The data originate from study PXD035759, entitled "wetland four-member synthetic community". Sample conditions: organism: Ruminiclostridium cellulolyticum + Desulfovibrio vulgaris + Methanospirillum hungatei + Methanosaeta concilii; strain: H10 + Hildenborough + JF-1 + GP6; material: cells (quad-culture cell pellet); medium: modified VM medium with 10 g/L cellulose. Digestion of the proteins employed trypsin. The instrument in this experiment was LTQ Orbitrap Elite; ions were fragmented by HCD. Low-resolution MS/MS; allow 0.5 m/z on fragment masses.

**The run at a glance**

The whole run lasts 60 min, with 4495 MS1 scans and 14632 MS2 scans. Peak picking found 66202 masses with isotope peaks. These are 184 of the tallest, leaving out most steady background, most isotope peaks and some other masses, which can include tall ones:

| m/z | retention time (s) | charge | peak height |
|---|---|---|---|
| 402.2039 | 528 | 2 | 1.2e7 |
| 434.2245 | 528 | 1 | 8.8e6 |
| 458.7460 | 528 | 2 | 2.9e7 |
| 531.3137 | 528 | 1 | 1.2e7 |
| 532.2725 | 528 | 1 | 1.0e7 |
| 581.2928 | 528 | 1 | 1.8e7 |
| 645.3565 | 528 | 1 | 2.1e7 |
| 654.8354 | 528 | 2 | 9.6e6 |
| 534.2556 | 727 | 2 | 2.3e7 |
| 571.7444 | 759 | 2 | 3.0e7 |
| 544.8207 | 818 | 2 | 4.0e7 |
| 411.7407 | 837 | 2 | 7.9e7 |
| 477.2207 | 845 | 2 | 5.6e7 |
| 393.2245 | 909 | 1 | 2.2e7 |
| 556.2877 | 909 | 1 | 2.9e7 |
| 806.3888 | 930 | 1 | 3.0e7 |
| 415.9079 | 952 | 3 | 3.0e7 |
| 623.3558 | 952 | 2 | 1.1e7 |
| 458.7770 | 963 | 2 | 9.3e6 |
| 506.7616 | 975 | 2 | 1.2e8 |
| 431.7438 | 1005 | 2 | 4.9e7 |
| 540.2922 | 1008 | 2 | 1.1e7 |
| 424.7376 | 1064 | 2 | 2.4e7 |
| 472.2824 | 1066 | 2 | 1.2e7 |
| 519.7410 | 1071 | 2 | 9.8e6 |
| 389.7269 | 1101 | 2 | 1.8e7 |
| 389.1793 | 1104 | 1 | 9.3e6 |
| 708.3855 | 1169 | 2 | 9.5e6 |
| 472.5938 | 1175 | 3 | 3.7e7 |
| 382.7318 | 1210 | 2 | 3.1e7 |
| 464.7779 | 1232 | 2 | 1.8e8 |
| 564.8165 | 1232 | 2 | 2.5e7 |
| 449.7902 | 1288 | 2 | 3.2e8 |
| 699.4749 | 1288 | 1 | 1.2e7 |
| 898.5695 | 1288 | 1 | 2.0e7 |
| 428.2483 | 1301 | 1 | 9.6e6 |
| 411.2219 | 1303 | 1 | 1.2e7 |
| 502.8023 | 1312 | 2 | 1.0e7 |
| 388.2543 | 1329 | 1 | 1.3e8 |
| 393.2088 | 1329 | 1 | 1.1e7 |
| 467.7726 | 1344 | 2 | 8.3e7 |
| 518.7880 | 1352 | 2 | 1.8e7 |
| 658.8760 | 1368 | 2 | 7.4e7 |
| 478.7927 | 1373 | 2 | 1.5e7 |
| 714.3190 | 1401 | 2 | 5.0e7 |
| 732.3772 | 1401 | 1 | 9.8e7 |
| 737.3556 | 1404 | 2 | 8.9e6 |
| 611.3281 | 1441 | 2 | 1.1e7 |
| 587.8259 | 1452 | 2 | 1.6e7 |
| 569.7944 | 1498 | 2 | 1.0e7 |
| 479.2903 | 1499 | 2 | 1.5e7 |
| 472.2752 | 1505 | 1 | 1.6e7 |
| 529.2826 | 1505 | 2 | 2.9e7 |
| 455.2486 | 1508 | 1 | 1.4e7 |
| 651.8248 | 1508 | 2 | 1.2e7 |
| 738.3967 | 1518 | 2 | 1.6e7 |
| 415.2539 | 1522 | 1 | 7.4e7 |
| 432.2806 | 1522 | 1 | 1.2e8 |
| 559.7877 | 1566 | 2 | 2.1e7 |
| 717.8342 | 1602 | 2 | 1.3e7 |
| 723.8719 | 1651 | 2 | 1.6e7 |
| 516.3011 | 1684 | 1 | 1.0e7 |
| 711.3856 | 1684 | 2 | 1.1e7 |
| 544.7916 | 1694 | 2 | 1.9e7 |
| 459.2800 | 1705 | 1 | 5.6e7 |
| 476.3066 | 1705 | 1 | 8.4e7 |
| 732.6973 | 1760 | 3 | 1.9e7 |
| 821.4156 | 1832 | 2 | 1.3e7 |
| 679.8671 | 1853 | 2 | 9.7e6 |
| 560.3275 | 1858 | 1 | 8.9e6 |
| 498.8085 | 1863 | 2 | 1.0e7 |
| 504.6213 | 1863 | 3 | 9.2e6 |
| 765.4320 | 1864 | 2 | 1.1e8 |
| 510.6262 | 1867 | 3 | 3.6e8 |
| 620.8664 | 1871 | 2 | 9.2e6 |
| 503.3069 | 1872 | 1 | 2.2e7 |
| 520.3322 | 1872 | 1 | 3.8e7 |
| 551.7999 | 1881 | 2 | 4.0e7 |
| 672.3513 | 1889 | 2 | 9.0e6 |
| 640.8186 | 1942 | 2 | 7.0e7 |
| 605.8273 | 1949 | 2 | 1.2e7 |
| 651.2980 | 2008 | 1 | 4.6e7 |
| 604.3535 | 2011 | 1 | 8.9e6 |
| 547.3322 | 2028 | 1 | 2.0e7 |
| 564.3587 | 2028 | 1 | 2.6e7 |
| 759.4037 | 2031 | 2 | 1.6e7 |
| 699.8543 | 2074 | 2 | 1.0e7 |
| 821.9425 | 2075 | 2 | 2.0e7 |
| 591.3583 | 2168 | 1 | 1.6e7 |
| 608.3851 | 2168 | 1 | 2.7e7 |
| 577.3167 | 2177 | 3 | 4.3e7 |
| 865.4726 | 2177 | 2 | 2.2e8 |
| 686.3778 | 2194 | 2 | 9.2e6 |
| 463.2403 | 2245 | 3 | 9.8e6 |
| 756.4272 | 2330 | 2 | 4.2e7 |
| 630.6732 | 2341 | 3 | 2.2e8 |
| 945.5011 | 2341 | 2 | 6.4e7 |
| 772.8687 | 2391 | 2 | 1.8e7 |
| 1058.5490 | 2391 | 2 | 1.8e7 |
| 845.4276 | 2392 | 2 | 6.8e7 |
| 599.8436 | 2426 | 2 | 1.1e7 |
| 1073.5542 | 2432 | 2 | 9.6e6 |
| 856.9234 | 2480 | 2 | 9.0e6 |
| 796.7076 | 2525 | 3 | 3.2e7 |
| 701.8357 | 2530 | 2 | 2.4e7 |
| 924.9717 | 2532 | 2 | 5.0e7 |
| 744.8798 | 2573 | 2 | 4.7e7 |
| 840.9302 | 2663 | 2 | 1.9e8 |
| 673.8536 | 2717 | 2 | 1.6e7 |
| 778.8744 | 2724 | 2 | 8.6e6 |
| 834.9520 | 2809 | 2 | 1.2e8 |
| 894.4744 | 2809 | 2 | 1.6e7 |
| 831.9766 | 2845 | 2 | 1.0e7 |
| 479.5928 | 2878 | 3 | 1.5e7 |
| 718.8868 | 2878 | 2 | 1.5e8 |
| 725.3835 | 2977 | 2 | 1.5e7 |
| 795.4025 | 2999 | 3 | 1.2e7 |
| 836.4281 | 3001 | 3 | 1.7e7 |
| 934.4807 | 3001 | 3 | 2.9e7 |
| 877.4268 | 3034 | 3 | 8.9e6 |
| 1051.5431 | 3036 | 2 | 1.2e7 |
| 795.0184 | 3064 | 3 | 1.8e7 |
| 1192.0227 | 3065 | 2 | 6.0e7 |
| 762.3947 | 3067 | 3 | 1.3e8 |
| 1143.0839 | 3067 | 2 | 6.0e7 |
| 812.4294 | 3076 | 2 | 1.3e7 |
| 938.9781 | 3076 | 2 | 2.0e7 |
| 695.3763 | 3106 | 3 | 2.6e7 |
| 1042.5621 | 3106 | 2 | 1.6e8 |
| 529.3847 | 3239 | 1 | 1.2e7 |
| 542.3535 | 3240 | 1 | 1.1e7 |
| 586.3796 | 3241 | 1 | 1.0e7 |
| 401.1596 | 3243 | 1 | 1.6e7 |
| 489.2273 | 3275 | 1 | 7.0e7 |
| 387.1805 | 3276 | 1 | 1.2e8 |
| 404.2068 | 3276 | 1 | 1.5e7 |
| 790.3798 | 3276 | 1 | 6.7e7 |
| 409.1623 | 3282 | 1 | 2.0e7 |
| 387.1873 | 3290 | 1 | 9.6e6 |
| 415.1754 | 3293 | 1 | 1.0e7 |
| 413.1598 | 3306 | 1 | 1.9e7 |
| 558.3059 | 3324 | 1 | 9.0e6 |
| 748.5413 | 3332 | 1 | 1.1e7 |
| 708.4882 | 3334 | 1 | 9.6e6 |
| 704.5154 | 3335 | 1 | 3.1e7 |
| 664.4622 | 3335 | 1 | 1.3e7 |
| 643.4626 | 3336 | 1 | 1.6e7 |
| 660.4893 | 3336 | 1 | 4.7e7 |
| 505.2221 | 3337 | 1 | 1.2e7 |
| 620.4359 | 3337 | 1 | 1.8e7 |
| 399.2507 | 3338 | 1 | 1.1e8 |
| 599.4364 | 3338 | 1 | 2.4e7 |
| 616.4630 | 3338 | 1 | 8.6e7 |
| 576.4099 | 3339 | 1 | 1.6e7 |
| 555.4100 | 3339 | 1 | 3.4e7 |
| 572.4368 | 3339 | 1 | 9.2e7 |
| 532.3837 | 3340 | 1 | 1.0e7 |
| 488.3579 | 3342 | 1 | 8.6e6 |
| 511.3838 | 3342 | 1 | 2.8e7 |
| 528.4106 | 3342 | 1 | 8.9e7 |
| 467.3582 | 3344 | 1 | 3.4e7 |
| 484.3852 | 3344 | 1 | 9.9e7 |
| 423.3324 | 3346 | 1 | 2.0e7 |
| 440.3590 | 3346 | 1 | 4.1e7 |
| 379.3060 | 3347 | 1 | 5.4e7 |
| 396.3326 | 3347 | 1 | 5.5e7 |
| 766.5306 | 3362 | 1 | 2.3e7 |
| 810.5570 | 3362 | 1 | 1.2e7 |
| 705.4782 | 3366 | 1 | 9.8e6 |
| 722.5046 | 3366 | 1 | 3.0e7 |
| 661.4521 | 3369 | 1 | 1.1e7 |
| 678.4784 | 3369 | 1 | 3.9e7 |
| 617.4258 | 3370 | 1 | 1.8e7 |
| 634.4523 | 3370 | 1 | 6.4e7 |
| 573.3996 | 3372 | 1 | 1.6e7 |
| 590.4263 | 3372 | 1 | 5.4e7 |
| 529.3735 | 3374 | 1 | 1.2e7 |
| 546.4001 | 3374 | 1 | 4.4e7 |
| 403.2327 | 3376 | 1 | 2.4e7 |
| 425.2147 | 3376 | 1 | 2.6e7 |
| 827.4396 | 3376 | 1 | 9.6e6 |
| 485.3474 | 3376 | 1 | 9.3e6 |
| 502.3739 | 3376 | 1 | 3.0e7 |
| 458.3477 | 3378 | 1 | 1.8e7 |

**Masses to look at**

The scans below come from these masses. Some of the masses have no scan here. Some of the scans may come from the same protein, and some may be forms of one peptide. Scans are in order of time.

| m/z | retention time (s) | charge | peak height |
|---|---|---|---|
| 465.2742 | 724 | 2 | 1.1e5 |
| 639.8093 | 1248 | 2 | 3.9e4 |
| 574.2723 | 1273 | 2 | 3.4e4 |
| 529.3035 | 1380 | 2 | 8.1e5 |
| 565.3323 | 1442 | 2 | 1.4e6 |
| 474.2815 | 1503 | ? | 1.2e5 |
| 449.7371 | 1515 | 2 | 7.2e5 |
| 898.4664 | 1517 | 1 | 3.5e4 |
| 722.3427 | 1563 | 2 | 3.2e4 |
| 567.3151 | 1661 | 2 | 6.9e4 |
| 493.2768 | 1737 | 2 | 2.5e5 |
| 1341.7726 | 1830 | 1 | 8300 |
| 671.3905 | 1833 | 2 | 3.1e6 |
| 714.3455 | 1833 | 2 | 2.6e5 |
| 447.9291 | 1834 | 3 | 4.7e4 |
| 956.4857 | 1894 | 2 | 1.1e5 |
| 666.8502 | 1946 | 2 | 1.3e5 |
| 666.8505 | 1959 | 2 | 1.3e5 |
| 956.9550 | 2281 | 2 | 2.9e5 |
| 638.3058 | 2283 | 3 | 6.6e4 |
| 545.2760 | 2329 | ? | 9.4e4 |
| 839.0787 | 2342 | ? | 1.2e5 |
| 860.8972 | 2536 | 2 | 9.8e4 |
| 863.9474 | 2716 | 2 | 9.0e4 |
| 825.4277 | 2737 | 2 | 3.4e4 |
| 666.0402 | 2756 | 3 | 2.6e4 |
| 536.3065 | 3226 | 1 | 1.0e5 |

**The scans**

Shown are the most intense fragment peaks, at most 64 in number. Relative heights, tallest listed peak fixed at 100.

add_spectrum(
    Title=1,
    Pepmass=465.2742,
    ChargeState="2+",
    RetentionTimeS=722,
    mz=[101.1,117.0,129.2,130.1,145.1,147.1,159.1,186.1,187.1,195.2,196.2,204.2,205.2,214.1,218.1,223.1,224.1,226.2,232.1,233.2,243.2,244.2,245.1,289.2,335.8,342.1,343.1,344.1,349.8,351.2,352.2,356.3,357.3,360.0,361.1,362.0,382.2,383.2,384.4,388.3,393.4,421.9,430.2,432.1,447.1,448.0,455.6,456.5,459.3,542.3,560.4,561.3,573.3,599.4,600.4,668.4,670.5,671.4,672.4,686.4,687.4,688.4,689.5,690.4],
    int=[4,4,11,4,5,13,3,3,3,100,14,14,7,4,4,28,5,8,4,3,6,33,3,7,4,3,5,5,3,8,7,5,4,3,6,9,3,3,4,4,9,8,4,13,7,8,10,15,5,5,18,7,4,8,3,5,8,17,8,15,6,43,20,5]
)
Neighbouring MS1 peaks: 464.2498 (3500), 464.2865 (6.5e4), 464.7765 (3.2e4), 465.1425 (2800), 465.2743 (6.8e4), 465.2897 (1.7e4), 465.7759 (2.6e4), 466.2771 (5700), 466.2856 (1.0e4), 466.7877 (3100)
Ranking:
1. ENLKNIAK, 0.55
Protein: Fructose-1,6-bisphosphatase (glpX, Q72BU5, Nitratidesulfovibrio vulgaris), if the peptide is right
Ions assigned: 129.2: y1-H2O+, 147.1: y1+, 218.1: y2+, 223.1: y4++, 226.2: b2-H2O+, 244.2: b2+, 456.5: prec-H2O++, 573.3: y5+, 599.4: b5+, 600.4: b5+ isotope, 686.4: y6+, 687.4: y6+ isotope

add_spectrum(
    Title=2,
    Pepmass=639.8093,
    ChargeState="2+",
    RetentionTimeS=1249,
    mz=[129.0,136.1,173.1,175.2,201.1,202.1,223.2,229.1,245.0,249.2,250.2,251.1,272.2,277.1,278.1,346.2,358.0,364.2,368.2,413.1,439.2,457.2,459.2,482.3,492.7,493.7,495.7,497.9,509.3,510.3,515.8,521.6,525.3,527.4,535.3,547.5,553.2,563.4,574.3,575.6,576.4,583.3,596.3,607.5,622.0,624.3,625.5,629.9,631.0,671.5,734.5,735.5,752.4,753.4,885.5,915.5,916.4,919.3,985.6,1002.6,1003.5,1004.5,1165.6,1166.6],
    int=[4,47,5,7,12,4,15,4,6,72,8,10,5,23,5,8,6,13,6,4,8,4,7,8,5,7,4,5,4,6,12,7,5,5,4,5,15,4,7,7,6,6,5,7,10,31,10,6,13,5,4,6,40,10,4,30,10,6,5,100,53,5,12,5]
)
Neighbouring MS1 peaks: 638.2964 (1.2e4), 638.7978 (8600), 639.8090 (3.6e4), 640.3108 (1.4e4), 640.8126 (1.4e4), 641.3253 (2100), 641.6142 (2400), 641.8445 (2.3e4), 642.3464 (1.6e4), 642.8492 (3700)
Ranking:
1. LYSYQANYTR, 0.99
Protein: ABC transporter related (Ccel_0123, B8I4F7)
Ions assigned: 136.1: imm(Y), 175.2: y1+, 249.2: a2+, 277.1: b2+, 346.2: b3-H2O+, 364.2: b3+, 439.2: y3+, 509.3: b4-H2O+, 527.4: b4+, 535.3: y4-H2O+, 553.2: y4+, 583.3: y9++, 624.3: y5+, 625.5: y5+ isotope, 631.0: prec-H2O++, 752.4: y6+, 753.4: y6+ isotope, 915.5: y7+, 916.4: y7+ isotope, 1002.6: y8+, 1165.6: y9+, 1166.6: y9+ isotope

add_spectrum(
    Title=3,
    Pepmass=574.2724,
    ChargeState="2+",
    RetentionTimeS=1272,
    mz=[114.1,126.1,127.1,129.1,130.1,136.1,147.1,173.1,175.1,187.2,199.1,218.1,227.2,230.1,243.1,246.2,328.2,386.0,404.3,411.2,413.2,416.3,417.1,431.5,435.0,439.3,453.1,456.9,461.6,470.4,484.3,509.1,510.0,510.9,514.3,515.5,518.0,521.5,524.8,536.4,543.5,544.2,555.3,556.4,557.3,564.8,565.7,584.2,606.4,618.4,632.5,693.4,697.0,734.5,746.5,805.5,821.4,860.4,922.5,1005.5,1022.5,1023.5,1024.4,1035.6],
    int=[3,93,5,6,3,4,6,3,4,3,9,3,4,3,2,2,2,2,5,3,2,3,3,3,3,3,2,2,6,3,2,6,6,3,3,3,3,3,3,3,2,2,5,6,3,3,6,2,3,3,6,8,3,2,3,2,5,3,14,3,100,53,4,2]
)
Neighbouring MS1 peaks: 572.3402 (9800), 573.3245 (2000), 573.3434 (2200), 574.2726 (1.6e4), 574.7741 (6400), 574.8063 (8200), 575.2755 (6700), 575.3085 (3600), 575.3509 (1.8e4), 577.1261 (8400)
Ranking: no peptide assigned

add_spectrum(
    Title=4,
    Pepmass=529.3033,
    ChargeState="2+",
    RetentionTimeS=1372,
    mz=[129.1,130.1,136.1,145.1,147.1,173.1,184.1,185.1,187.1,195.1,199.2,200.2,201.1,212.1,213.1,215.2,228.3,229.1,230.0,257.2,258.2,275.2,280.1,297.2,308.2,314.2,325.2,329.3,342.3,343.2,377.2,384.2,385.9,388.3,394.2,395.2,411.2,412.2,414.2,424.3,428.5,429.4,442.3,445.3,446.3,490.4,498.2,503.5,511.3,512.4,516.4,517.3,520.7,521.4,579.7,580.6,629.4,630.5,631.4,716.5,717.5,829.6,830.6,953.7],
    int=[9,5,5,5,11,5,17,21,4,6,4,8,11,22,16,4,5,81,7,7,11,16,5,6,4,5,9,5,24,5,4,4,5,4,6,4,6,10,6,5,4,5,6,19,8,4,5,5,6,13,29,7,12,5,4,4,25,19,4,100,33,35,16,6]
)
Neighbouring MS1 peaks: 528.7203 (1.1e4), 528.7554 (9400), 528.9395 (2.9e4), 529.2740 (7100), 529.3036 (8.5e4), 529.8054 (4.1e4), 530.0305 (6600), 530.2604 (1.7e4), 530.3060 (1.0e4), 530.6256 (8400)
Ranking:
1. NNISLAGIQK, 0.99
Protein: ABC transporter related (Ccel_1986, B8I3J1)
Ions assigned: 129.1: y1-H2O+, 147.1: y1+, 201.1: a2+, 212.1: b2-NH3+, 229.1: b2+, 257.2: y2-H2O+, 258.2: y2-NH3+, 275.2: y2+, 314.2: a3+, 325.2: b3-NH3+, 342.3: b3+, 388.3: y3+, 411.2: b4-H2O+, 412.2: b4-NH3+, 429.4: b4+, 445.3: y4+, 446.3: y4+ isotope, 516.4: y5+, 517.3: y5+ isotope, 520.7: prec-H2O++, 629.4: y6+, 716.5: y7+, 717.5: y7+ isotope, 829.6: y8+, 830.6: y8+ isotope

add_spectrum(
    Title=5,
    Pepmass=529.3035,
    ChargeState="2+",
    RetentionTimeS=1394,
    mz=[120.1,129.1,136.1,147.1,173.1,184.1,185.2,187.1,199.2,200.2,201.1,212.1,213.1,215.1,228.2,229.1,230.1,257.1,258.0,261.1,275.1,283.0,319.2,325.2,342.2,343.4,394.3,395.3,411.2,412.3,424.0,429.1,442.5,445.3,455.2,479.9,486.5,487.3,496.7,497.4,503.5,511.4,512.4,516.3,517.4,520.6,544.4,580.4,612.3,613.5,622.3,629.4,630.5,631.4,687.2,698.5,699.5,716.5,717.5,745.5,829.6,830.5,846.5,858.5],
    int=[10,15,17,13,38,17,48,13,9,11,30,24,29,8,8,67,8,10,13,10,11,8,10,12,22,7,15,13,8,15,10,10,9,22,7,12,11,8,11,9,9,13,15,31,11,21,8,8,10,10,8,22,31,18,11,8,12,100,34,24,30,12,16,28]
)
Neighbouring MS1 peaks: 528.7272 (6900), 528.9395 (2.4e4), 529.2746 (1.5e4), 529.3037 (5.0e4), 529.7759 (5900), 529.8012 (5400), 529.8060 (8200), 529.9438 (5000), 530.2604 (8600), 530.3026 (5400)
The same precursor as scan 4 and at about the same time. Recurring here: that scan's b4+, y1+, y2+, y4+, y5+, y6+, y7+ and y8+.
Ranking:
1. NNISLAGIQK, 0.99
Protein: ABC transporter related (Ccel_1986, B8I3J1)
Ions assigned: 129.1: y1-H2O+, 147.1: y1+, 201.1: a2+, 212.1: b2-NH3+, 229.1: b2+, 257.1: y2-H2O+, 275.1: y2+, 325.2: b3-NH3+, 342.2: b3+, 411.2: b4-H2O+, 412.3: b4-NH3+, 429.1: b4+, 445.3: y4+, 516.3: y5+, 517.4: y5+ isotope, 520.6: prec-H2O++, 613.5: b6+, 629.4: y6+, 698.5: y7-H2O+, 716.5: y7+, 717.5: y7+ isotope, 829.6: y8+, 830.5: y8+ isotope

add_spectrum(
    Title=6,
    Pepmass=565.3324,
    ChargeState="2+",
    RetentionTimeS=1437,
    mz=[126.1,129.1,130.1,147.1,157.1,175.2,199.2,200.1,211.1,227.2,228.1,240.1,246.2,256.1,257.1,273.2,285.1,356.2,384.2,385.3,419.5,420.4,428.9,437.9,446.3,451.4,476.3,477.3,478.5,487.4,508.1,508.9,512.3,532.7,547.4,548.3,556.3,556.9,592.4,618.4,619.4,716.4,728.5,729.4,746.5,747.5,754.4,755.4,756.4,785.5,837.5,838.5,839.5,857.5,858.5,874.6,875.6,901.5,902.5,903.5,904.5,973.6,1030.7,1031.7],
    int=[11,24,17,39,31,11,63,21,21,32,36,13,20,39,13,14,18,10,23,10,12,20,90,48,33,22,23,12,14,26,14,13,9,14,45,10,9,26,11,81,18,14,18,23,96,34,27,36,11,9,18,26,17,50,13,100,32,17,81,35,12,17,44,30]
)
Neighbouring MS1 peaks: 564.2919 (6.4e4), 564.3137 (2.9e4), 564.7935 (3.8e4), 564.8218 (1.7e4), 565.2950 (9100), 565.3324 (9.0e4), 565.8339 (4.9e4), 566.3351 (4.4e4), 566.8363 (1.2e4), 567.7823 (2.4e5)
Ranking:
1. VGVQQATSLVK, 0.99
Protein: Putative solute-binding component of ABC transporter (Ccel_2687, B8I712)
Ions assigned: 129.1: a2+ or y1-H2O+, 147.1: y1+, 157.1: b2+, 228.1: a3+ or y2-H2O+, 246.2: y2+, 256.1: b3+, 356.2: a4+, 384.2: b4+, 437.9: y8++, 446.3: y4+, 487.4: y9++, 512.3: b5+, 547.4: y5+, 548.3: y5+ isotope, 556.3: prec-H2O++, 618.4: y6+, 619.4: y6+ isotope, 728.5: y7-H2O+, 729.4: y7-NH3+, 746.5: y7+, 747.5: y7+ isotope, 754.4: b8-NH3+, 874.6: y8+, 875.6: y8+ isotope, 973.6: y9+, 1030.7: y10+, 1031.7: y10+ isotope

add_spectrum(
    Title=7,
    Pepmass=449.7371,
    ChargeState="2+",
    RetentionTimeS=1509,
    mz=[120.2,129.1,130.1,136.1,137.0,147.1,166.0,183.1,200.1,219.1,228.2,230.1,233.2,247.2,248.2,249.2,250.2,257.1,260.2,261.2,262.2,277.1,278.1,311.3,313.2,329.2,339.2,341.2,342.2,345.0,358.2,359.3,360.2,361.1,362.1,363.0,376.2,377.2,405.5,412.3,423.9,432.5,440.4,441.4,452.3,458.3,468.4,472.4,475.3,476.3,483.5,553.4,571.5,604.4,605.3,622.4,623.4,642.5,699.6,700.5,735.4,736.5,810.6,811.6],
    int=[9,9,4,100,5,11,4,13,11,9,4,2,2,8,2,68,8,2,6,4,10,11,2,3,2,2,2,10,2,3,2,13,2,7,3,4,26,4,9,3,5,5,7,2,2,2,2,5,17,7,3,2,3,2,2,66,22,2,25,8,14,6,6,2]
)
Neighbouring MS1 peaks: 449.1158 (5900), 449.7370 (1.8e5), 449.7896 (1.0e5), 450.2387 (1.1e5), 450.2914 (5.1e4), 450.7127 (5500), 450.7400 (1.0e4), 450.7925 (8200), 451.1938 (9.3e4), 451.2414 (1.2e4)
Ranking:
1. YLFVNDK, 0.95
Protein: Probable pectate lyase C (Ccel_1656, B8I2L4)
Ions assigned: 120.2: imm(F), 129.1: y1-H2O+, 147.1: y1+, 249.2: a2+, 262.2: y2+, 277.1: b2+, 358.2: y3-H2O+, 359.3: y3-NH3+ or y6-H2O++, 376.2: y3+, 377.2: y3+ isotope, 475.3: y4+, 476.3: y4+ isotope, 604.4: y5-H2O+, 605.3: y5-NH3+, 622.4: y5+, 623.4: y5+ isotope, 735.4: y6+, 736.5: y6+ isotope

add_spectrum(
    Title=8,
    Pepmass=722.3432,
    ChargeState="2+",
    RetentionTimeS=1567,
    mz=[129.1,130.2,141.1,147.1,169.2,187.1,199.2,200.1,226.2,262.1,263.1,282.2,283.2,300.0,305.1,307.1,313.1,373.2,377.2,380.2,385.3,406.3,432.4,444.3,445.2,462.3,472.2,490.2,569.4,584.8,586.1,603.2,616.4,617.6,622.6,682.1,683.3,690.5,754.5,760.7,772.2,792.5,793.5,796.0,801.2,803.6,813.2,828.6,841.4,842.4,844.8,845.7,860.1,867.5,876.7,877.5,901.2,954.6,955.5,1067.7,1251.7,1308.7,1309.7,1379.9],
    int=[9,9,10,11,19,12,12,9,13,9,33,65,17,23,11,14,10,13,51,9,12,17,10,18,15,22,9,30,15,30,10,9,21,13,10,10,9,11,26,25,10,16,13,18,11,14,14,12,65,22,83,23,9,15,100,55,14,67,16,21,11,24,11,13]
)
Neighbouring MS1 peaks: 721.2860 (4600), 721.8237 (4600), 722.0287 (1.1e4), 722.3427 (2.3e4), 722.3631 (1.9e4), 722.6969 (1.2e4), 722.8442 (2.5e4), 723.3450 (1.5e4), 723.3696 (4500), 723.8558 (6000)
Ranking:
1. M(ox)DNILSANYTSAK, 0.99
Protein: Putative solute-binding component of ABC transporter (Ccel_2687, B8I712)
Ions assigned: 129.1: y1-H2O+, 147.1: y1+, 263.1: b2+, 377.2: b3+, 406.3: y4+, 462.3: a4+, 472.2: b4-H2O+, 490.2: b4+, 569.4: y5+, 683.3: y6+, 690.5: b6+, 754.5: y7+, 841.4: y8+, 842.4: y8+ isotope, 954.6: y9+, 955.5: y9+ isotope, 1067.7: y10+

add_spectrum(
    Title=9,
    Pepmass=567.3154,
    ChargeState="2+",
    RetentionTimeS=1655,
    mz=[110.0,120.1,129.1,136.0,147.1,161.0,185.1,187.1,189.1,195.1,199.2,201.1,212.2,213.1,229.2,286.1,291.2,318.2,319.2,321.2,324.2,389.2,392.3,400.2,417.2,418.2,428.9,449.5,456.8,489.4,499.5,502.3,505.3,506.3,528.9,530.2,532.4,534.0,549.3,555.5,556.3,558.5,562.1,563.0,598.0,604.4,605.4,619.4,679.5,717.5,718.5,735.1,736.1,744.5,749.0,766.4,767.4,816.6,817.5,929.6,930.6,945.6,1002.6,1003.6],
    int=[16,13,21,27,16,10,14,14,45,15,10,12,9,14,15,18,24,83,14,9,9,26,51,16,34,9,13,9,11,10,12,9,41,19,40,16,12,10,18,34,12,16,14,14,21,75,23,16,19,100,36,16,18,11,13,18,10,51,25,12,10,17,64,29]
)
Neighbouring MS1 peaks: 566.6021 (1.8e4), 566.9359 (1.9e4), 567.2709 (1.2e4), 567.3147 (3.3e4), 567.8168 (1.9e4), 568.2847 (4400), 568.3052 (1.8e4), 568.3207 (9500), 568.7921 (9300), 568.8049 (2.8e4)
Ranking:
1. MGEVIVITSGK, 0.99
Protein: Septum site-determining protein MinD (Ccel_2558, B8I6C1)
Ions assigned: 129.1: y1-H2O+, 147.1: y1+, 161.0: a2+, 189.1: b2+, 291.2: y3+, 318.2: b3+, 389.2: a4+, 392.3: y4+, 417.2: b4+, 418.2: b4+ isotope, 505.3: y5+, 530.2: b5+, 558.5: prec-H2O++, 604.4: y6+, 605.4: y6+ isotope, 717.5: y7+, 718.5: y7+ isotope, 816.6: y8+, 817.5: y8+ isotope, 945.6: y9+, 1002.6: y10+, 1003.6: y10+ isotope

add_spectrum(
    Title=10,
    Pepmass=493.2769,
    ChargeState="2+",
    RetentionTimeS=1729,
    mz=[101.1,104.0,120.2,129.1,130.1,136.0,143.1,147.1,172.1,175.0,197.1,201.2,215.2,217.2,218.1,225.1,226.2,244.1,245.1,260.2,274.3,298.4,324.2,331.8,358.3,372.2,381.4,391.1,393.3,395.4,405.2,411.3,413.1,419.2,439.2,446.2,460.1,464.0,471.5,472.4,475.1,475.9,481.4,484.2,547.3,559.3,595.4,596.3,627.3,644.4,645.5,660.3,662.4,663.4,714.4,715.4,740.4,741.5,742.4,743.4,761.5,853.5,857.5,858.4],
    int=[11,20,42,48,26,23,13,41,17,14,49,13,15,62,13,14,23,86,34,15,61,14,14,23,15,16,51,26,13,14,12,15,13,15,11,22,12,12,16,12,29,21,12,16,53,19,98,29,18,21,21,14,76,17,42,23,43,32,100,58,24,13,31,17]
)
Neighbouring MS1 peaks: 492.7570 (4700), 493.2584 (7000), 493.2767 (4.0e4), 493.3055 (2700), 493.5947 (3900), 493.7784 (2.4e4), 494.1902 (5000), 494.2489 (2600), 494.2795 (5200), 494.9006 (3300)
Ranking:
1. (pyro)-QLVDRFPK, 0.99
Protein: ABC transporter related (Ccel_1986, B8I3J1)
Ions assigned: 120.2: imm(F), 129.1: y1-H2O+, 147.1: y1+, 197.1: a2+, 225.1: b2+, 226.2: y2-H2O+, 244.1: y2+, 274.3: y4++, 324.2: b3+, 331.8: y5++, 381.4: y6++, 391.1: y3+, 439.2: b4+, 484.2: prec-H2O++, 547.3: y4+, 595.4: b5+, 596.3: b5+ isotope, 644.4: y5-H2O+, 662.4: y5+, 663.4: y5+ isotope, 742.4: b6+, 743.4: b6+ isotope, 761.5: y6+

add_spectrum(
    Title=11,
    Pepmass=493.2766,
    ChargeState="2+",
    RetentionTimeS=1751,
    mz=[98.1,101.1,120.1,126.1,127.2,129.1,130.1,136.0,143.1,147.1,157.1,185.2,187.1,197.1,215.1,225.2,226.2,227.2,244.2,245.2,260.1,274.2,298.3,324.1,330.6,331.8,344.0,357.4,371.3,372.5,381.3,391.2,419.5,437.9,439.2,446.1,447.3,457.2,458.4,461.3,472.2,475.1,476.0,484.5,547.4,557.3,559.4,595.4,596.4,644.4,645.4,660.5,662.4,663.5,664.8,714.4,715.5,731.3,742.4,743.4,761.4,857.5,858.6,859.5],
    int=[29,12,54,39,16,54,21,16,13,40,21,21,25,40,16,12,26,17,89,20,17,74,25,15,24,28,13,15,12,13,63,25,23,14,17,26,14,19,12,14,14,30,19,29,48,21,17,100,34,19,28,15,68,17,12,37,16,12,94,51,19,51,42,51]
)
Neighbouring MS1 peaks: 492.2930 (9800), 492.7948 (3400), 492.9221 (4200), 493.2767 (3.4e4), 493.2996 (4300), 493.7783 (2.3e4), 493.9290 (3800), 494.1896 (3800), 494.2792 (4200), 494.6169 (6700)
The same precursor as scan 10 and at about the same time. Recurring here: scan 10's y2+, y3+, y4+, y4++, y5+, y5++, y6+ and y6++.
Ranking:
1. (pyro)-QLVDRFPK, 0.99
Protein: ABC transporter related (Ccel_1986, B8I3J1)
Ions assigned: 120.1: imm(F), 129.1: y1-H2O+, 147.1: y1+, 197.1: a2+, 225.2: b2+, 226.2: y2-H2O+, 244.2: y2+, 274.2: y4++, 324.1: b3+, 331.8: y5++, 381.3: y6++, 391.2: y3+, 437.9: y7++, 439.2: b4+, 484.5: prec-H2O++, 547.4: y4+, 595.4: b5+, 596.4: b5+ isotope, 644.4: y5-H2O+, 645.4: y5-NH3+, 662.4: y5+, 663.5: y5+ isotope, 742.4: b6+, 743.4: b6+ isotope, 761.4: y6+

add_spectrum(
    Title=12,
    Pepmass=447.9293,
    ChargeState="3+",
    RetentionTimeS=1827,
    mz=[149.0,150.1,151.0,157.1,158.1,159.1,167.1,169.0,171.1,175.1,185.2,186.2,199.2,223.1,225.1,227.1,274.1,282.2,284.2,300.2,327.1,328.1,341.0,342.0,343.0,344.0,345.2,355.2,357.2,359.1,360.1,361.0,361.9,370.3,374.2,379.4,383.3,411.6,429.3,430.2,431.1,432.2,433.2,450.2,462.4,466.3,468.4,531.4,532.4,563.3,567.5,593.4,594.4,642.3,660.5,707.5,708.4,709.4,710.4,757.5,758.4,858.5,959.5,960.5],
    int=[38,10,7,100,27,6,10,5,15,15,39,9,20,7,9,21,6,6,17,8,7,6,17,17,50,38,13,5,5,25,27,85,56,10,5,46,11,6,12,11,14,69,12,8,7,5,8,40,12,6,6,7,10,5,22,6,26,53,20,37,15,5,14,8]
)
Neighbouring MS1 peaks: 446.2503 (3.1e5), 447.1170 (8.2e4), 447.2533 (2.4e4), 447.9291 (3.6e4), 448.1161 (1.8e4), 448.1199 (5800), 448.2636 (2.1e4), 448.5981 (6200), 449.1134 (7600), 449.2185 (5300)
Ranking:
1. AIVVTTPEVSAVR, 0.99
Protein: Septum site-determining protein MinD (Ccel_2558, B8I6C1)
Ions assigned: 157.1: a2+ or y1-H2O+, 167.1: b2-H2O+, 175.1: y1+, 185.2: b2+, 274.1: y2+, 284.2: b3+, 342.0: b7++, 370.3: y7-H2O++, 379.4: y7++, 383.3: b4+, 432.2: y4+, 433.2: y4+ isotope, 466.3: b5-H2O+, 531.4: y5+, 532.4: y5+ isotope, 567.5: b6-H2O+, 642.3: y6-H2O+, 660.5: y6+, 757.5: y7+, 758.4: y7+ isotope, 858.5: y8+, 959.5: y9+, 960.5: y9+ isotope

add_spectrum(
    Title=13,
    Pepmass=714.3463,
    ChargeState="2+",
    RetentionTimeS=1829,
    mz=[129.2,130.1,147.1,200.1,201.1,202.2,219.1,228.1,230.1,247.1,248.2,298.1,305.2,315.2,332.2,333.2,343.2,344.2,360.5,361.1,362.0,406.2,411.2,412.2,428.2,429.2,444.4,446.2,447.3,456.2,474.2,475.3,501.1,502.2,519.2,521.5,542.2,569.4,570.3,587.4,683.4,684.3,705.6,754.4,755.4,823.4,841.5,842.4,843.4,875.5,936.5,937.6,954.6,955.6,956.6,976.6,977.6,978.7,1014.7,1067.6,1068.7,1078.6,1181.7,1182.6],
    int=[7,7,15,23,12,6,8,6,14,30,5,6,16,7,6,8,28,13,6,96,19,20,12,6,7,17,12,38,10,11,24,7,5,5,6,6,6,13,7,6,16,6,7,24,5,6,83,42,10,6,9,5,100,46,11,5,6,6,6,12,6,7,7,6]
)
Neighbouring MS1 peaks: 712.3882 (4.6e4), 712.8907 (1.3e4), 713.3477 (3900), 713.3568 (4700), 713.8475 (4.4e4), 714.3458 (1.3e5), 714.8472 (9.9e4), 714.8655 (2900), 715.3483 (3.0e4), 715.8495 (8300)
Relative to scan 8, the neutral mass is about 15.99 Da lighter. Recurring here: scan 8's y1+, y4+, y6+, y7+, y8+, y9+ and y10+. Shifted by that mass: that scan's b2+ to 247.1, b3+ to 361.1, b4+ to 474.2.
Ranking:
1. MDNILSANYTSAK, 0.99
Protein: Putative solute-binding component of ABC transporter (Ccel_2687, B8I712)
Ions assigned: 129.2: y1-H2O+, 130.1: y1-NH3+, 147.1: y1+, 200.1: y2-H2O+, 219.1: a2+, 230.1: b2-NH3+, 247.1: b2+, 305.2: y3+, 333.2: a3+, 343.2: b3-H2O+, 361.1: b3+, 362.0: b3+ isotope, 406.2: y4+, 446.2: a4+, 456.2: b4-H2O+, 474.2: b4+, 475.3: b4+ isotope, 569.4: y5+ or b5-H2O+, 587.4: b5+, 683.4: y6+, 684.3: y6+ isotope, 754.4: y7+, 755.4: y7+ isotope, 823.4: y8-H2O+, 841.5: y8+, 842.4: y8+ isotope, 936.5: y9-H2O+, 954.6: y9+, 955.6: y9+ isotope, 1067.6: y10+, 1068.7: y10+ isotope, 1181.7: y11+

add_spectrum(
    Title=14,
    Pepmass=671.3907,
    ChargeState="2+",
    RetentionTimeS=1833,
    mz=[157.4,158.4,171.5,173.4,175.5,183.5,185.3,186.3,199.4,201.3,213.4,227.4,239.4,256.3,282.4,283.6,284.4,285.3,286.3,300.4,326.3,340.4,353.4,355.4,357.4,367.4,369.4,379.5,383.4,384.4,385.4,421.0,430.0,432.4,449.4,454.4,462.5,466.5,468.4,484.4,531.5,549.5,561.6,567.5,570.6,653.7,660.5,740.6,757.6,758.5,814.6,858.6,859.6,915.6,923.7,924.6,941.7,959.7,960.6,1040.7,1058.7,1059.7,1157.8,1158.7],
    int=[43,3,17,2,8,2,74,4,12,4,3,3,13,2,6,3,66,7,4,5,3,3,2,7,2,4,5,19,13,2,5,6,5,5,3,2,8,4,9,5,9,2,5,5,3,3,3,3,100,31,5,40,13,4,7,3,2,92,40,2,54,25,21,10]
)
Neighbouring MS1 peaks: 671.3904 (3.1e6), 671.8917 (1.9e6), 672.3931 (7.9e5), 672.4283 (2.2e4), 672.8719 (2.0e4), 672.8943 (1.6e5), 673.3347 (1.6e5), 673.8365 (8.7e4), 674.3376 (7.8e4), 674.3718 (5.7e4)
The same neutral mass as scan 12, at another charge and at about the same time. The peaks in common include that scan's b4+, y4+, y5+, y6+, y7+, y7++, y8+ and y9+.
Ranking:
1. AIVVTTPEVSAVR, 0.99
Protein: Septum site-determining protein MinD (Ccel_2558, B8I6C1)
Ions assigned: 157.4: a2+, 185.3: b2+, 284.4: b3+, 355.4: a4+, 379.5: y7++, 383.4: b4+, 384.4: b4+ isotope, 430.0: y8++, 432.4: y4+, 466.5: b5-H2O+, 484.4: b5+, 531.5: y5+, 567.5: b6-H2O+, 660.5: y6+, 740.6: y7-NH3+, 757.6: y7+, 758.5: y7+ isotope, 858.6: y8+, 859.6: y8+ isotope, 941.7: y9-H2O+, 959.7: y9+, 960.6: y9+ isotope, 1058.7: y10+, 1059.7: y10+ isotope, 1157.8: y11+, 1158.7: y11+ isotope

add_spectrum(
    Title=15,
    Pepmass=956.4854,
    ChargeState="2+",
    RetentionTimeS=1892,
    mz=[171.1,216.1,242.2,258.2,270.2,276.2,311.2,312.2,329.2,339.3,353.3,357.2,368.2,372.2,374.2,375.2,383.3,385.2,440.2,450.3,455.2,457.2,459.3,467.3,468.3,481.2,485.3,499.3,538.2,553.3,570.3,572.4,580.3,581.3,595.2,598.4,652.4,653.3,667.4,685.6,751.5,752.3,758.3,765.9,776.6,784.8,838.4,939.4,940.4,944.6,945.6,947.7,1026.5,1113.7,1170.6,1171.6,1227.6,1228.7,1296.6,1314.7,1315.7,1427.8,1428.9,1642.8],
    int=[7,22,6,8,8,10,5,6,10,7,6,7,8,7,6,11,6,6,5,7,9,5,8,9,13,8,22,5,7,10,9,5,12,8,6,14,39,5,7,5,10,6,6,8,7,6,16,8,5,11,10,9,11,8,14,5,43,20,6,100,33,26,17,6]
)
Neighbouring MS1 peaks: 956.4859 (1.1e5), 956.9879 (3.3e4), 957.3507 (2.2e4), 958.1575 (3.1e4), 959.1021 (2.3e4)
Ranking:
1. LGVSQISGGSSTSVGGYVEK, 0.99
Protein: Biotin and thiamin synthesis associated (Ccel_3104, B8I070)
Ions assigned: 171.1: b2+, 242.2: a3+, 258.2: y2-H2O+, 270.2: b3+, 276.2: y2+, 329.2: a4+, 339.3: b4-H2O+, 375.2: y3+, 457.2: a5+, 467.3: b5-H2O+, 468.3: b5-NH3+, 485.3: b5+, 538.2: y4+, 570.3: a6+, 580.3: b6-H2O+, 598.4: b6+, 652.4: y6+, 653.3: y6+ isotope, 667.4: b7-H2O+, 751.5: y7+, 752.3: y7+ isotope, 838.4: y8+, 939.4: y9+, 940.4: y9+ isotope, 947.7: prec-H2O++, 1026.5: y10+, 1113.7: y11+, 1170.6: y12+, 1171.6: y12+ isotope, 1227.6: y13+, 1228.7: y13+ isotope, 1296.6: y14-H2O+, 1314.7: y14+, 1315.7: y14+ isotope, 1427.8: y15+, 1428.9: y15+ isotope, 1642.8: y17+

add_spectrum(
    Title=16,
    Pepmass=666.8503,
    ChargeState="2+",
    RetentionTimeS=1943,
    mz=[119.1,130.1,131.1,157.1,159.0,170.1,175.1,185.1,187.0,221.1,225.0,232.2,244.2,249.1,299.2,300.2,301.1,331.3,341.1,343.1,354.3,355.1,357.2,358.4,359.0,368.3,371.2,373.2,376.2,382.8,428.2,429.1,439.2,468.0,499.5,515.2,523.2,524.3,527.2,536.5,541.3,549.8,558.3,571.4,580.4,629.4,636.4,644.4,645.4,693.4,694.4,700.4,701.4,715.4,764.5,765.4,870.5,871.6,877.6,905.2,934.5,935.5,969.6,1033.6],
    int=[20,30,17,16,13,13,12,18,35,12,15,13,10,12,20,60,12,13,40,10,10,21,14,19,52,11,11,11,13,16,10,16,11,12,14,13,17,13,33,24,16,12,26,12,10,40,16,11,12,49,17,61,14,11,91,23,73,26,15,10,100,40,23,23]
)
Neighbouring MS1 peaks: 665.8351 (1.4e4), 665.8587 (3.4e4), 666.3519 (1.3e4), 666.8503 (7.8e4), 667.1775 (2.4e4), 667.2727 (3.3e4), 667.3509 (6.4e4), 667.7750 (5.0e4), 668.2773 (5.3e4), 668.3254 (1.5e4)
Ranking:
1. GEIVGIAGLM(ox)GSGR, 0.99
Protein: ABC transporter related (Ccel_1986, B8I3J1)
Ions assigned: 157.1: y1-H2O+, 159.0: a2+, 175.1: y1+, 187.0: b2+, 232.2: y2+, 300.2: b3+, 371.2: a4+, 376.2: y4+, 382.8: y8++, 428.2: a5+, 439.2: y9++ or b5-NH3+, 523.2: y5+, 541.3: a6+, 636.4: y6+, 693.4: y7+, 694.4: y7+ isotope, 764.5: y8+, 765.4: y8+ isotope, 877.6: y9+, 934.5: y10+, 935.5: y10+ isotope, 1033.6: y11+

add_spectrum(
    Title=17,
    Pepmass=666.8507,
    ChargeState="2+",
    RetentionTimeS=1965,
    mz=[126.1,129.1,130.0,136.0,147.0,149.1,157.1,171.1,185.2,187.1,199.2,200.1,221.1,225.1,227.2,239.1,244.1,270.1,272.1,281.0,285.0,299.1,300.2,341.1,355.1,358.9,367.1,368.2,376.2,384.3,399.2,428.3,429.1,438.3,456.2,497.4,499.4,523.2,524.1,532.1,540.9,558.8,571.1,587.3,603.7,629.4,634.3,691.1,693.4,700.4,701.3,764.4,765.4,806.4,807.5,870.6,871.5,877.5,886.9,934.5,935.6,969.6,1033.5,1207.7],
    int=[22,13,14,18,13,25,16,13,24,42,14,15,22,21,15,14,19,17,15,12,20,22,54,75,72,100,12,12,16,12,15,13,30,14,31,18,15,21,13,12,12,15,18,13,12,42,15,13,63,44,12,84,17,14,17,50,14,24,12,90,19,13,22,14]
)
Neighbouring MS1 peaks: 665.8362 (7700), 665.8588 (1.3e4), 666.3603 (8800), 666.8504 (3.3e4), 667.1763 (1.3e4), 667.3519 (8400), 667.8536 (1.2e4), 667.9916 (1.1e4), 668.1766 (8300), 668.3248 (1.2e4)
Same precursor as scan 16 and at about the same time. The peaks in common include that scan's b3+, y4+, y5+, y7+, y8+, y9+, y10+ and y11+.
Ranking:
1. GEIVGIAGLM(ox)GSGR, 0.99
Protein: ABC transporter related (Ccel_1986, B8I3J1)
Ions assigned: 157.1: y1-H2O+, 187.1: b2+, 272.1: a3+, 300.2: b3+, 376.2: y4+, 399.2: b4+, 428.3: a5+, 438.3: b5-H2O+, 456.2: b5+, 523.2: y5+, 629.4: y13-H2O++, 693.4: y7+, 764.4: y8+, 765.4: y8+ isotope, 877.5: y9+, 934.5: y10+, 935.6: y10+ isotope, 1033.5: y11+

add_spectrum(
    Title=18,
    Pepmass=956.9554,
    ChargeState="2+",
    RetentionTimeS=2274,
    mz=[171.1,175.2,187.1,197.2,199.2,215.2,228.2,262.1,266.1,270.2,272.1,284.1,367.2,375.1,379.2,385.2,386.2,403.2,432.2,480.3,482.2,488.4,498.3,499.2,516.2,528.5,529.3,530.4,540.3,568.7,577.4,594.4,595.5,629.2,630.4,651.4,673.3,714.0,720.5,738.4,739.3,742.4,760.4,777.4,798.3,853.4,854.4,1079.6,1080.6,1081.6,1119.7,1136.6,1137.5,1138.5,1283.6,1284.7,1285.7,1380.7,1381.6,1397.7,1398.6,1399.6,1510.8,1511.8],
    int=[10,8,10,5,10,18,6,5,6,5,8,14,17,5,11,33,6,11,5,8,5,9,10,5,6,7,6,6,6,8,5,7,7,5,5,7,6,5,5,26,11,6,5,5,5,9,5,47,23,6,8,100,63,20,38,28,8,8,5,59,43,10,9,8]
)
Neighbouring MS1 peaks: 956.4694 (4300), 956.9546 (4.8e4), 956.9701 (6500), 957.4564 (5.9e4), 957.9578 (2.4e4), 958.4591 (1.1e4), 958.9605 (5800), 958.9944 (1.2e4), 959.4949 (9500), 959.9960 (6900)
Ranking:
1. LTSTINFGPEDSGTNGFR, 0.99
Protein: Probable pectate lyase C (Ccel_1656, B8I2L4)
Ions assigned: 175.2: y1+, 187.1: a2+, 197.2: b2-H2O+, 215.2: b2+, 284.1: b3-H2O+, 379.2: y3+, 385.2: b4-H2O+, 403.2: b4+, 488.4: a5+, 498.3: b5-H2O+, 540.3: y10++, 577.4: y5-NH3+, 594.4: y5+, 630.4: b6+, 651.4: y6+, 720.5: y7-H2O+, 738.4: y7+, 739.3: y7+ isotope, 760.4: b7-NH3+, 777.4: b7+, 853.4: y8+, 854.4: y8+ isotope, 1079.6: y10+, 1080.6: y10+ isotope, 1136.6: y11+, 1137.5: y11+ isotope, 1283.6: y12+, 1284.7: y12+ isotope, 1380.7: y13-NH3+, 1381.6: y13-NH3+ isotope, 1397.7: y13+, 1398.6: y13+ isotope, 1510.8: y14+, 1511.8: y14+ isotope

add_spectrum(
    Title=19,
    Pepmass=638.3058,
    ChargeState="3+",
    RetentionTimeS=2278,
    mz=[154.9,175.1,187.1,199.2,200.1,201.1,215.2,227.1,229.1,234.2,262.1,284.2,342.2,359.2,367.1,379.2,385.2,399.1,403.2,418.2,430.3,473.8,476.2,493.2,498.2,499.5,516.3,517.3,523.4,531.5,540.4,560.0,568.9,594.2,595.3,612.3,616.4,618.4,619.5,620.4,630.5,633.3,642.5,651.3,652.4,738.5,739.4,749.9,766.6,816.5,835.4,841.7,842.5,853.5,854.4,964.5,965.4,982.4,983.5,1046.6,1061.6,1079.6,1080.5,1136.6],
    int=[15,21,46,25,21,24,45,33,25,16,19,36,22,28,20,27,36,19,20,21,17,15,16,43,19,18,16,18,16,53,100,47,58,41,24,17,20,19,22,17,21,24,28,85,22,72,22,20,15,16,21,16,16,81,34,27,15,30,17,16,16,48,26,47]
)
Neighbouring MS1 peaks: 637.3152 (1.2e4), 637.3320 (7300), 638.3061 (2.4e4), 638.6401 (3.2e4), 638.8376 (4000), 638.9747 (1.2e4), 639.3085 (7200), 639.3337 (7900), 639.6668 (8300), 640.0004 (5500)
The same neutral mass as scan 18, at another charge and at about the same time. Recurring here: scan 18's y3+, y5+, y6+, y7+, y8+, y10+, y10++ and y11+.
Ranking:
1. LTSTINFGPEDSGTNGFR, 0.99
Protein: Probable pectate lyase C (Ccel_1656, B8I2L4)
Ions assigned: 175.1: y1+, 187.1: a2+, 215.2: b2+, 284.2: b3-H2O+, 379.2: y3+, 385.2: b4-H2O+, 403.2: b4+, 476.2: y4-NH3+, 493.2: y4+, 498.2: b5-H2O+, 516.3: b5+, 540.4: y10++, 568.9: y11++, 594.2: y5+, 612.3: b6-H2O+, 630.5: b6+, 633.3: y6-H2O+ or y12-H2O++, 642.5: y12++, 651.3: y6+, 652.4: y6+ isotope, 738.5: y7+, 739.4: y7+ isotope, 816.5: b8-H2O+, 835.4: y8-H2O+, 853.5: y8+, 854.4: y8+ isotope, 982.4: y9+, 983.5: y9+ isotope, 1079.6: y10+, 1080.5: y10+ isotope, 1136.6: y11+

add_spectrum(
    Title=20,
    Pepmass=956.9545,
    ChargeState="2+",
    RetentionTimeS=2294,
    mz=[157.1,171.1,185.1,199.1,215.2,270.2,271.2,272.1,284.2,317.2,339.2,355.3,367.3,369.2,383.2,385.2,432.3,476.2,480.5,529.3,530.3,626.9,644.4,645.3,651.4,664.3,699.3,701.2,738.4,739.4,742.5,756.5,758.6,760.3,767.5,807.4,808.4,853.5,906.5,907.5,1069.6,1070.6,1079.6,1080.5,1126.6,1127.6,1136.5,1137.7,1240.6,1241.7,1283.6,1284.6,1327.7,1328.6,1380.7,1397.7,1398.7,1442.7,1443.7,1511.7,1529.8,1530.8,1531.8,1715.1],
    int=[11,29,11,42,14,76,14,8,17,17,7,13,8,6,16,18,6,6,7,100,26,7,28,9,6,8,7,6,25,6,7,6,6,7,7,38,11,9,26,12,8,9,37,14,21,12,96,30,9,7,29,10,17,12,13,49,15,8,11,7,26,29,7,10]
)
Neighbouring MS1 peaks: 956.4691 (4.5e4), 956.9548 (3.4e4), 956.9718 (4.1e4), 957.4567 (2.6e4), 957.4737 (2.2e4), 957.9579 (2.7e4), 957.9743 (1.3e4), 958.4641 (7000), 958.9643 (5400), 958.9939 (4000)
Same neutral mass as scan 19, at another charge and at about the same time. The peaks in common include that scan's b2+, y6+, y7+, y8+, y10+ and y11+.
Ranking:
1. LTSTINFGPEDSGTNGFR, 0.90
Protein: Probable pectate lyase C (Ccel_1656, B8I2L4)
Ions assigned: 157.1: y1-H2O+, 215.2: b2+, 284.2: b3-H2O+, 385.2: b4-H2O+, 476.2: y4-NH3+, 651.4: y6+, 699.3: y13++, 738.4: y7+, 739.4: y7+ isotope, 760.3: b7-NH3+, 853.5: y8+, 1079.6: y10+, 1080.5: y10+ isotope, 1136.5: y11+, 1137.7: y11+ isotope, 1283.6: y12+, 1284.6: y12+ isotope, 1380.7: y13-NH3+, 1397.7: y13+, 1398.7: y13+ isotope

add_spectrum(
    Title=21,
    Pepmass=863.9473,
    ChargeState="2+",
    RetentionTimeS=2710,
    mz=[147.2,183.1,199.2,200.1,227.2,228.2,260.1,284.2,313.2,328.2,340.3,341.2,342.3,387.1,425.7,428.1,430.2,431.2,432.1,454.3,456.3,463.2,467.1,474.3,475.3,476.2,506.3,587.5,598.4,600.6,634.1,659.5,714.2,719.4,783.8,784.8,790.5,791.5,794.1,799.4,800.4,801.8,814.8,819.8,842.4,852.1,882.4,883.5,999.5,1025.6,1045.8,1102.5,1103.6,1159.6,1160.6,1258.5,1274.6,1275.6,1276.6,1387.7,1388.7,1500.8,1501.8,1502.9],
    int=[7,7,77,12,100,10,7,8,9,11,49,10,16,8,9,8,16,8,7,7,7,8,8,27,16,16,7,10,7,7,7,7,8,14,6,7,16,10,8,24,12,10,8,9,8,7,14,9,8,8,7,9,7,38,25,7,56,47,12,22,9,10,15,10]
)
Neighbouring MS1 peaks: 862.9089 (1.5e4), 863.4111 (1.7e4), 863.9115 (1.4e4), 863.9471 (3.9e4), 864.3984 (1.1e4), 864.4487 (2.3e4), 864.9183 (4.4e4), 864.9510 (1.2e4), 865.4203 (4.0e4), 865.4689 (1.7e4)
Ranking:
1. LILIDGGYYNETDLK, 0.99
Protein: Putative solute-binding component of ABC transporter (Ccel_2687, B8I712)
Ions assigned: 147.2: y1+, 199.2: a2+, 227.2: b2+, 260.1: y2+, 340.3: b3+, 719.4: y6+, 882.4: y7+, 883.5: y7+ isotope, 1102.5: y9+, 1103.6: y9+ isotope, 1159.6: y10+, 1160.6: y10+ isotope, 1274.6: y11+, 1275.6: y11+ isotope, 1387.7: y12+, 1388.7: y12+ isotope, 1500.8: y13+

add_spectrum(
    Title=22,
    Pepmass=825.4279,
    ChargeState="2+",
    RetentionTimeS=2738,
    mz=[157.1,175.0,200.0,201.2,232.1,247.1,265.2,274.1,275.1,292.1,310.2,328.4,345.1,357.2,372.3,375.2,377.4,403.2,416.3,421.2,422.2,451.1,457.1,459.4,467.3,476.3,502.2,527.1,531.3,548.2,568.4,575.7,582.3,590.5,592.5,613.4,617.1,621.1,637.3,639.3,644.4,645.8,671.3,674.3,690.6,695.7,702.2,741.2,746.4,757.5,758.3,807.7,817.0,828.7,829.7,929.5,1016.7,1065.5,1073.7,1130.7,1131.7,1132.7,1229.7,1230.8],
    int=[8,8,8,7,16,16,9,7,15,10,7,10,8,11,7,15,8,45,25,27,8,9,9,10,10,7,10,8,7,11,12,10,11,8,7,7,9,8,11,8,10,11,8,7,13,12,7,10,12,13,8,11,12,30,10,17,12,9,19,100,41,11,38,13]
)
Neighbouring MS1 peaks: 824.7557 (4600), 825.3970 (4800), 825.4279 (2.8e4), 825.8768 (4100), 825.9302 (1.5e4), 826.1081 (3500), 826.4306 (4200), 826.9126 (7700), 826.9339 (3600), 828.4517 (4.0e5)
Ranking:
1. EYQVGGSTALLDAIGR, 0.99
Protein: VWFA domain-containing protein (Ccel_0193, B8I500)
Ions assigned: 157.1: y1-H2O+, 232.1: y2+, 265.2: a2+, 275.1: b2-H2O+, 403.2: b3-H2O+, 416.3: y4+, 421.2: b3+, 422.2: b3+ isotope, 502.2: b4-H2O+, 531.3: y5+, 644.4: y6+, 757.5: y7+, 828.7: y8+, 829.7: y8+ isotope, 929.5: y9+, 1016.7: y10+, 1073.7: y11+, 1130.7: y12+, 1131.7: y12+ isotope, 1229.7: y13+, 1230.8: y13+ isotope

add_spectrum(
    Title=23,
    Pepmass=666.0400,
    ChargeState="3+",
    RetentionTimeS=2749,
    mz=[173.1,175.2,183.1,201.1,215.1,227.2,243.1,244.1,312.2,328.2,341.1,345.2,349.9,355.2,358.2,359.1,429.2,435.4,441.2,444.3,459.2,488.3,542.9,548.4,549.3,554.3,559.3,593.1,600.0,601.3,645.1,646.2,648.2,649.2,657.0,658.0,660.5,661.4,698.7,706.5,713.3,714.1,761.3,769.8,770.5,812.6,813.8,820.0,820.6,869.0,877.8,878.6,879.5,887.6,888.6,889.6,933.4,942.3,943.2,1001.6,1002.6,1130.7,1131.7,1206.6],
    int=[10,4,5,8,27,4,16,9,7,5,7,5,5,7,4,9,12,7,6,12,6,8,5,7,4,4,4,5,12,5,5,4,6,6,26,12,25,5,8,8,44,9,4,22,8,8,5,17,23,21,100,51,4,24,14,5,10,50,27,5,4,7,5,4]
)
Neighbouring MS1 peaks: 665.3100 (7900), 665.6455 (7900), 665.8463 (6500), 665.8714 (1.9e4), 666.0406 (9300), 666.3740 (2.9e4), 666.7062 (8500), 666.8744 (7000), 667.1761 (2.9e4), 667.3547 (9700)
Ranking:
1. IEDTIIIRDDNPLVLTR, 0.99
Protein: Peptidase M24 (Ccel_1923, B8I3C8)
Ions assigned: 175.2: y1+, 215.1: a2+, 243.1: b2+, 349.9: y6++, 358.2: b3+, 441.2: b4-H2O+, 459.2: b4+, 488.3: y4+, 554.3: b5-H2O+, 600.0: y10++, 601.3: y5+, 660.5: prec-H2O+++, 713.3: y12++, 769.8: y13++, 770.5: a7+, 812.6: y7+, 813.8: y7+ isotope, 820.0: y14++, 877.8: y15++, 942.3: y16++

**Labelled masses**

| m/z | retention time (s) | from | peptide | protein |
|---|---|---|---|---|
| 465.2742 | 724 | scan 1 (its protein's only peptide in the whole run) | ENLKNIAK (uncertain) | glpX, if the peptide is right (rests on one peptide) |
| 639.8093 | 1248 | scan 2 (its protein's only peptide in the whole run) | LYSYQANYTR | ABC transporter related (B8I4F7) (rests on one peptide) |
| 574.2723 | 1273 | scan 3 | unknown | - |
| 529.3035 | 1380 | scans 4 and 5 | NNISLAGIQK | ABC transporter related (B8I3J1) |
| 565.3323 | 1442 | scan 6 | VGVQQATSLVK | Putative solute-binding component of ABC transporter (B8I712) |
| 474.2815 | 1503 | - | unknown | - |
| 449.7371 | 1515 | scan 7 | YLFVNDK | Probable pectate lyase C (B8I2L4) |
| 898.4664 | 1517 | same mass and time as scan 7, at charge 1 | YLFVNDK | Probable pectate lyase C (B8I2L4) |
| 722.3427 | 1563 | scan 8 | M(ox)DNILSANYTSAK | Putative solute-binding component of ABC transporter (B8I712) |
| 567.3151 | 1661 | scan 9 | MGEVIVITSGK | Septum site-determining protein MinD (B8I6C1) |
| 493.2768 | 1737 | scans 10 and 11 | (pyro)-QLVDRFPK | ABC transporter related (B8I3J1) |
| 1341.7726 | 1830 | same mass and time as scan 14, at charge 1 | AIVVTTPEVSAVR | Septum site-determining protein MinD (B8I6C1) |
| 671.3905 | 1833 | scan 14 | AIVVTTPEVSAVR | Septum site-determining protein MinD (B8I6C1) |
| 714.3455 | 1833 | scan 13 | MDNILSANYTSAK | Putative solute-binding component of ABC transporter (B8I712) |
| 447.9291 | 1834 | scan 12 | AIVVTTPEVSAVR | Septum site-determining protein MinD (B8I6C1) |
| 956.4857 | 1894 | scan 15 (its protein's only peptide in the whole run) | LGVSQISGGSSTSVGGYVEK | Biotin and thiamin synthesis associated (B8I070) (rests on one peptide) |
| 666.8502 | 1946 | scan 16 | GEIVGIAGLM(ox)GSGR | ABC transporter related (B8I3J1) |
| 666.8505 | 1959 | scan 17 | GEIVGIAGLM(ox)GSGR | ABC transporter related (B8I3J1) |
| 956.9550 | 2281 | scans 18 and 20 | LTSTINFGPEDSGTNGFR | Probable pectate lyase C (B8I2L4) |
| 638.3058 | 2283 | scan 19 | LTSTINFGPEDSGTNGFR | Probable pectate lyase C (B8I2L4) |
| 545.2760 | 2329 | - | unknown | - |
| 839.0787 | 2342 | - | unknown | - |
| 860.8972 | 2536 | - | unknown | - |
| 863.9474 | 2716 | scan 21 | LILIDGGYYNETDLK | Putative solute-binding component of ABC transporter (B8I712) |
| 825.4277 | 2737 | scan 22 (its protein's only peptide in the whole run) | EYQVGGSTALLDAIGR | VWFA domain-containing protein (B8I500) (rests on one peptide) |
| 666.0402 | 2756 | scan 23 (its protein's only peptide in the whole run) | IEDTIIIRDDNPLVLTR | Peptidase M24 (B8I3C8) (rests on one peptide) |
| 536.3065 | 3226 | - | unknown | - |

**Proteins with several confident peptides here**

- Scans 4, 5, 10, 11, 16 and 17: 3 peptides of ABC transporter related (Ccel_1986, B8I3J1). These scans cover residues 244-251, 289-302 and 362-371 of its 511 residues.
- Scans 6, 8, 13 and 21: 3 peptides of Putative solute-binding component of ABC transporter (Ccel_2687, B8I712). These scans cover residues 140-150, 221-233 and 345-359 of its 359 residues.
- Scans 7, 18, 19 and 20: 2 peptides of Probable pectate lyase C (Ccel_1656, B8I2L4). These scans cover residues 92-109 and 151-157 of its 951 residues.
- Scans 9, 12 and 14: 2 peptides of Septum site-determining protein MinD (Ccel_2558, B8I6C1). These scans cover residues 1-11 and 138-150 of its 266 residues.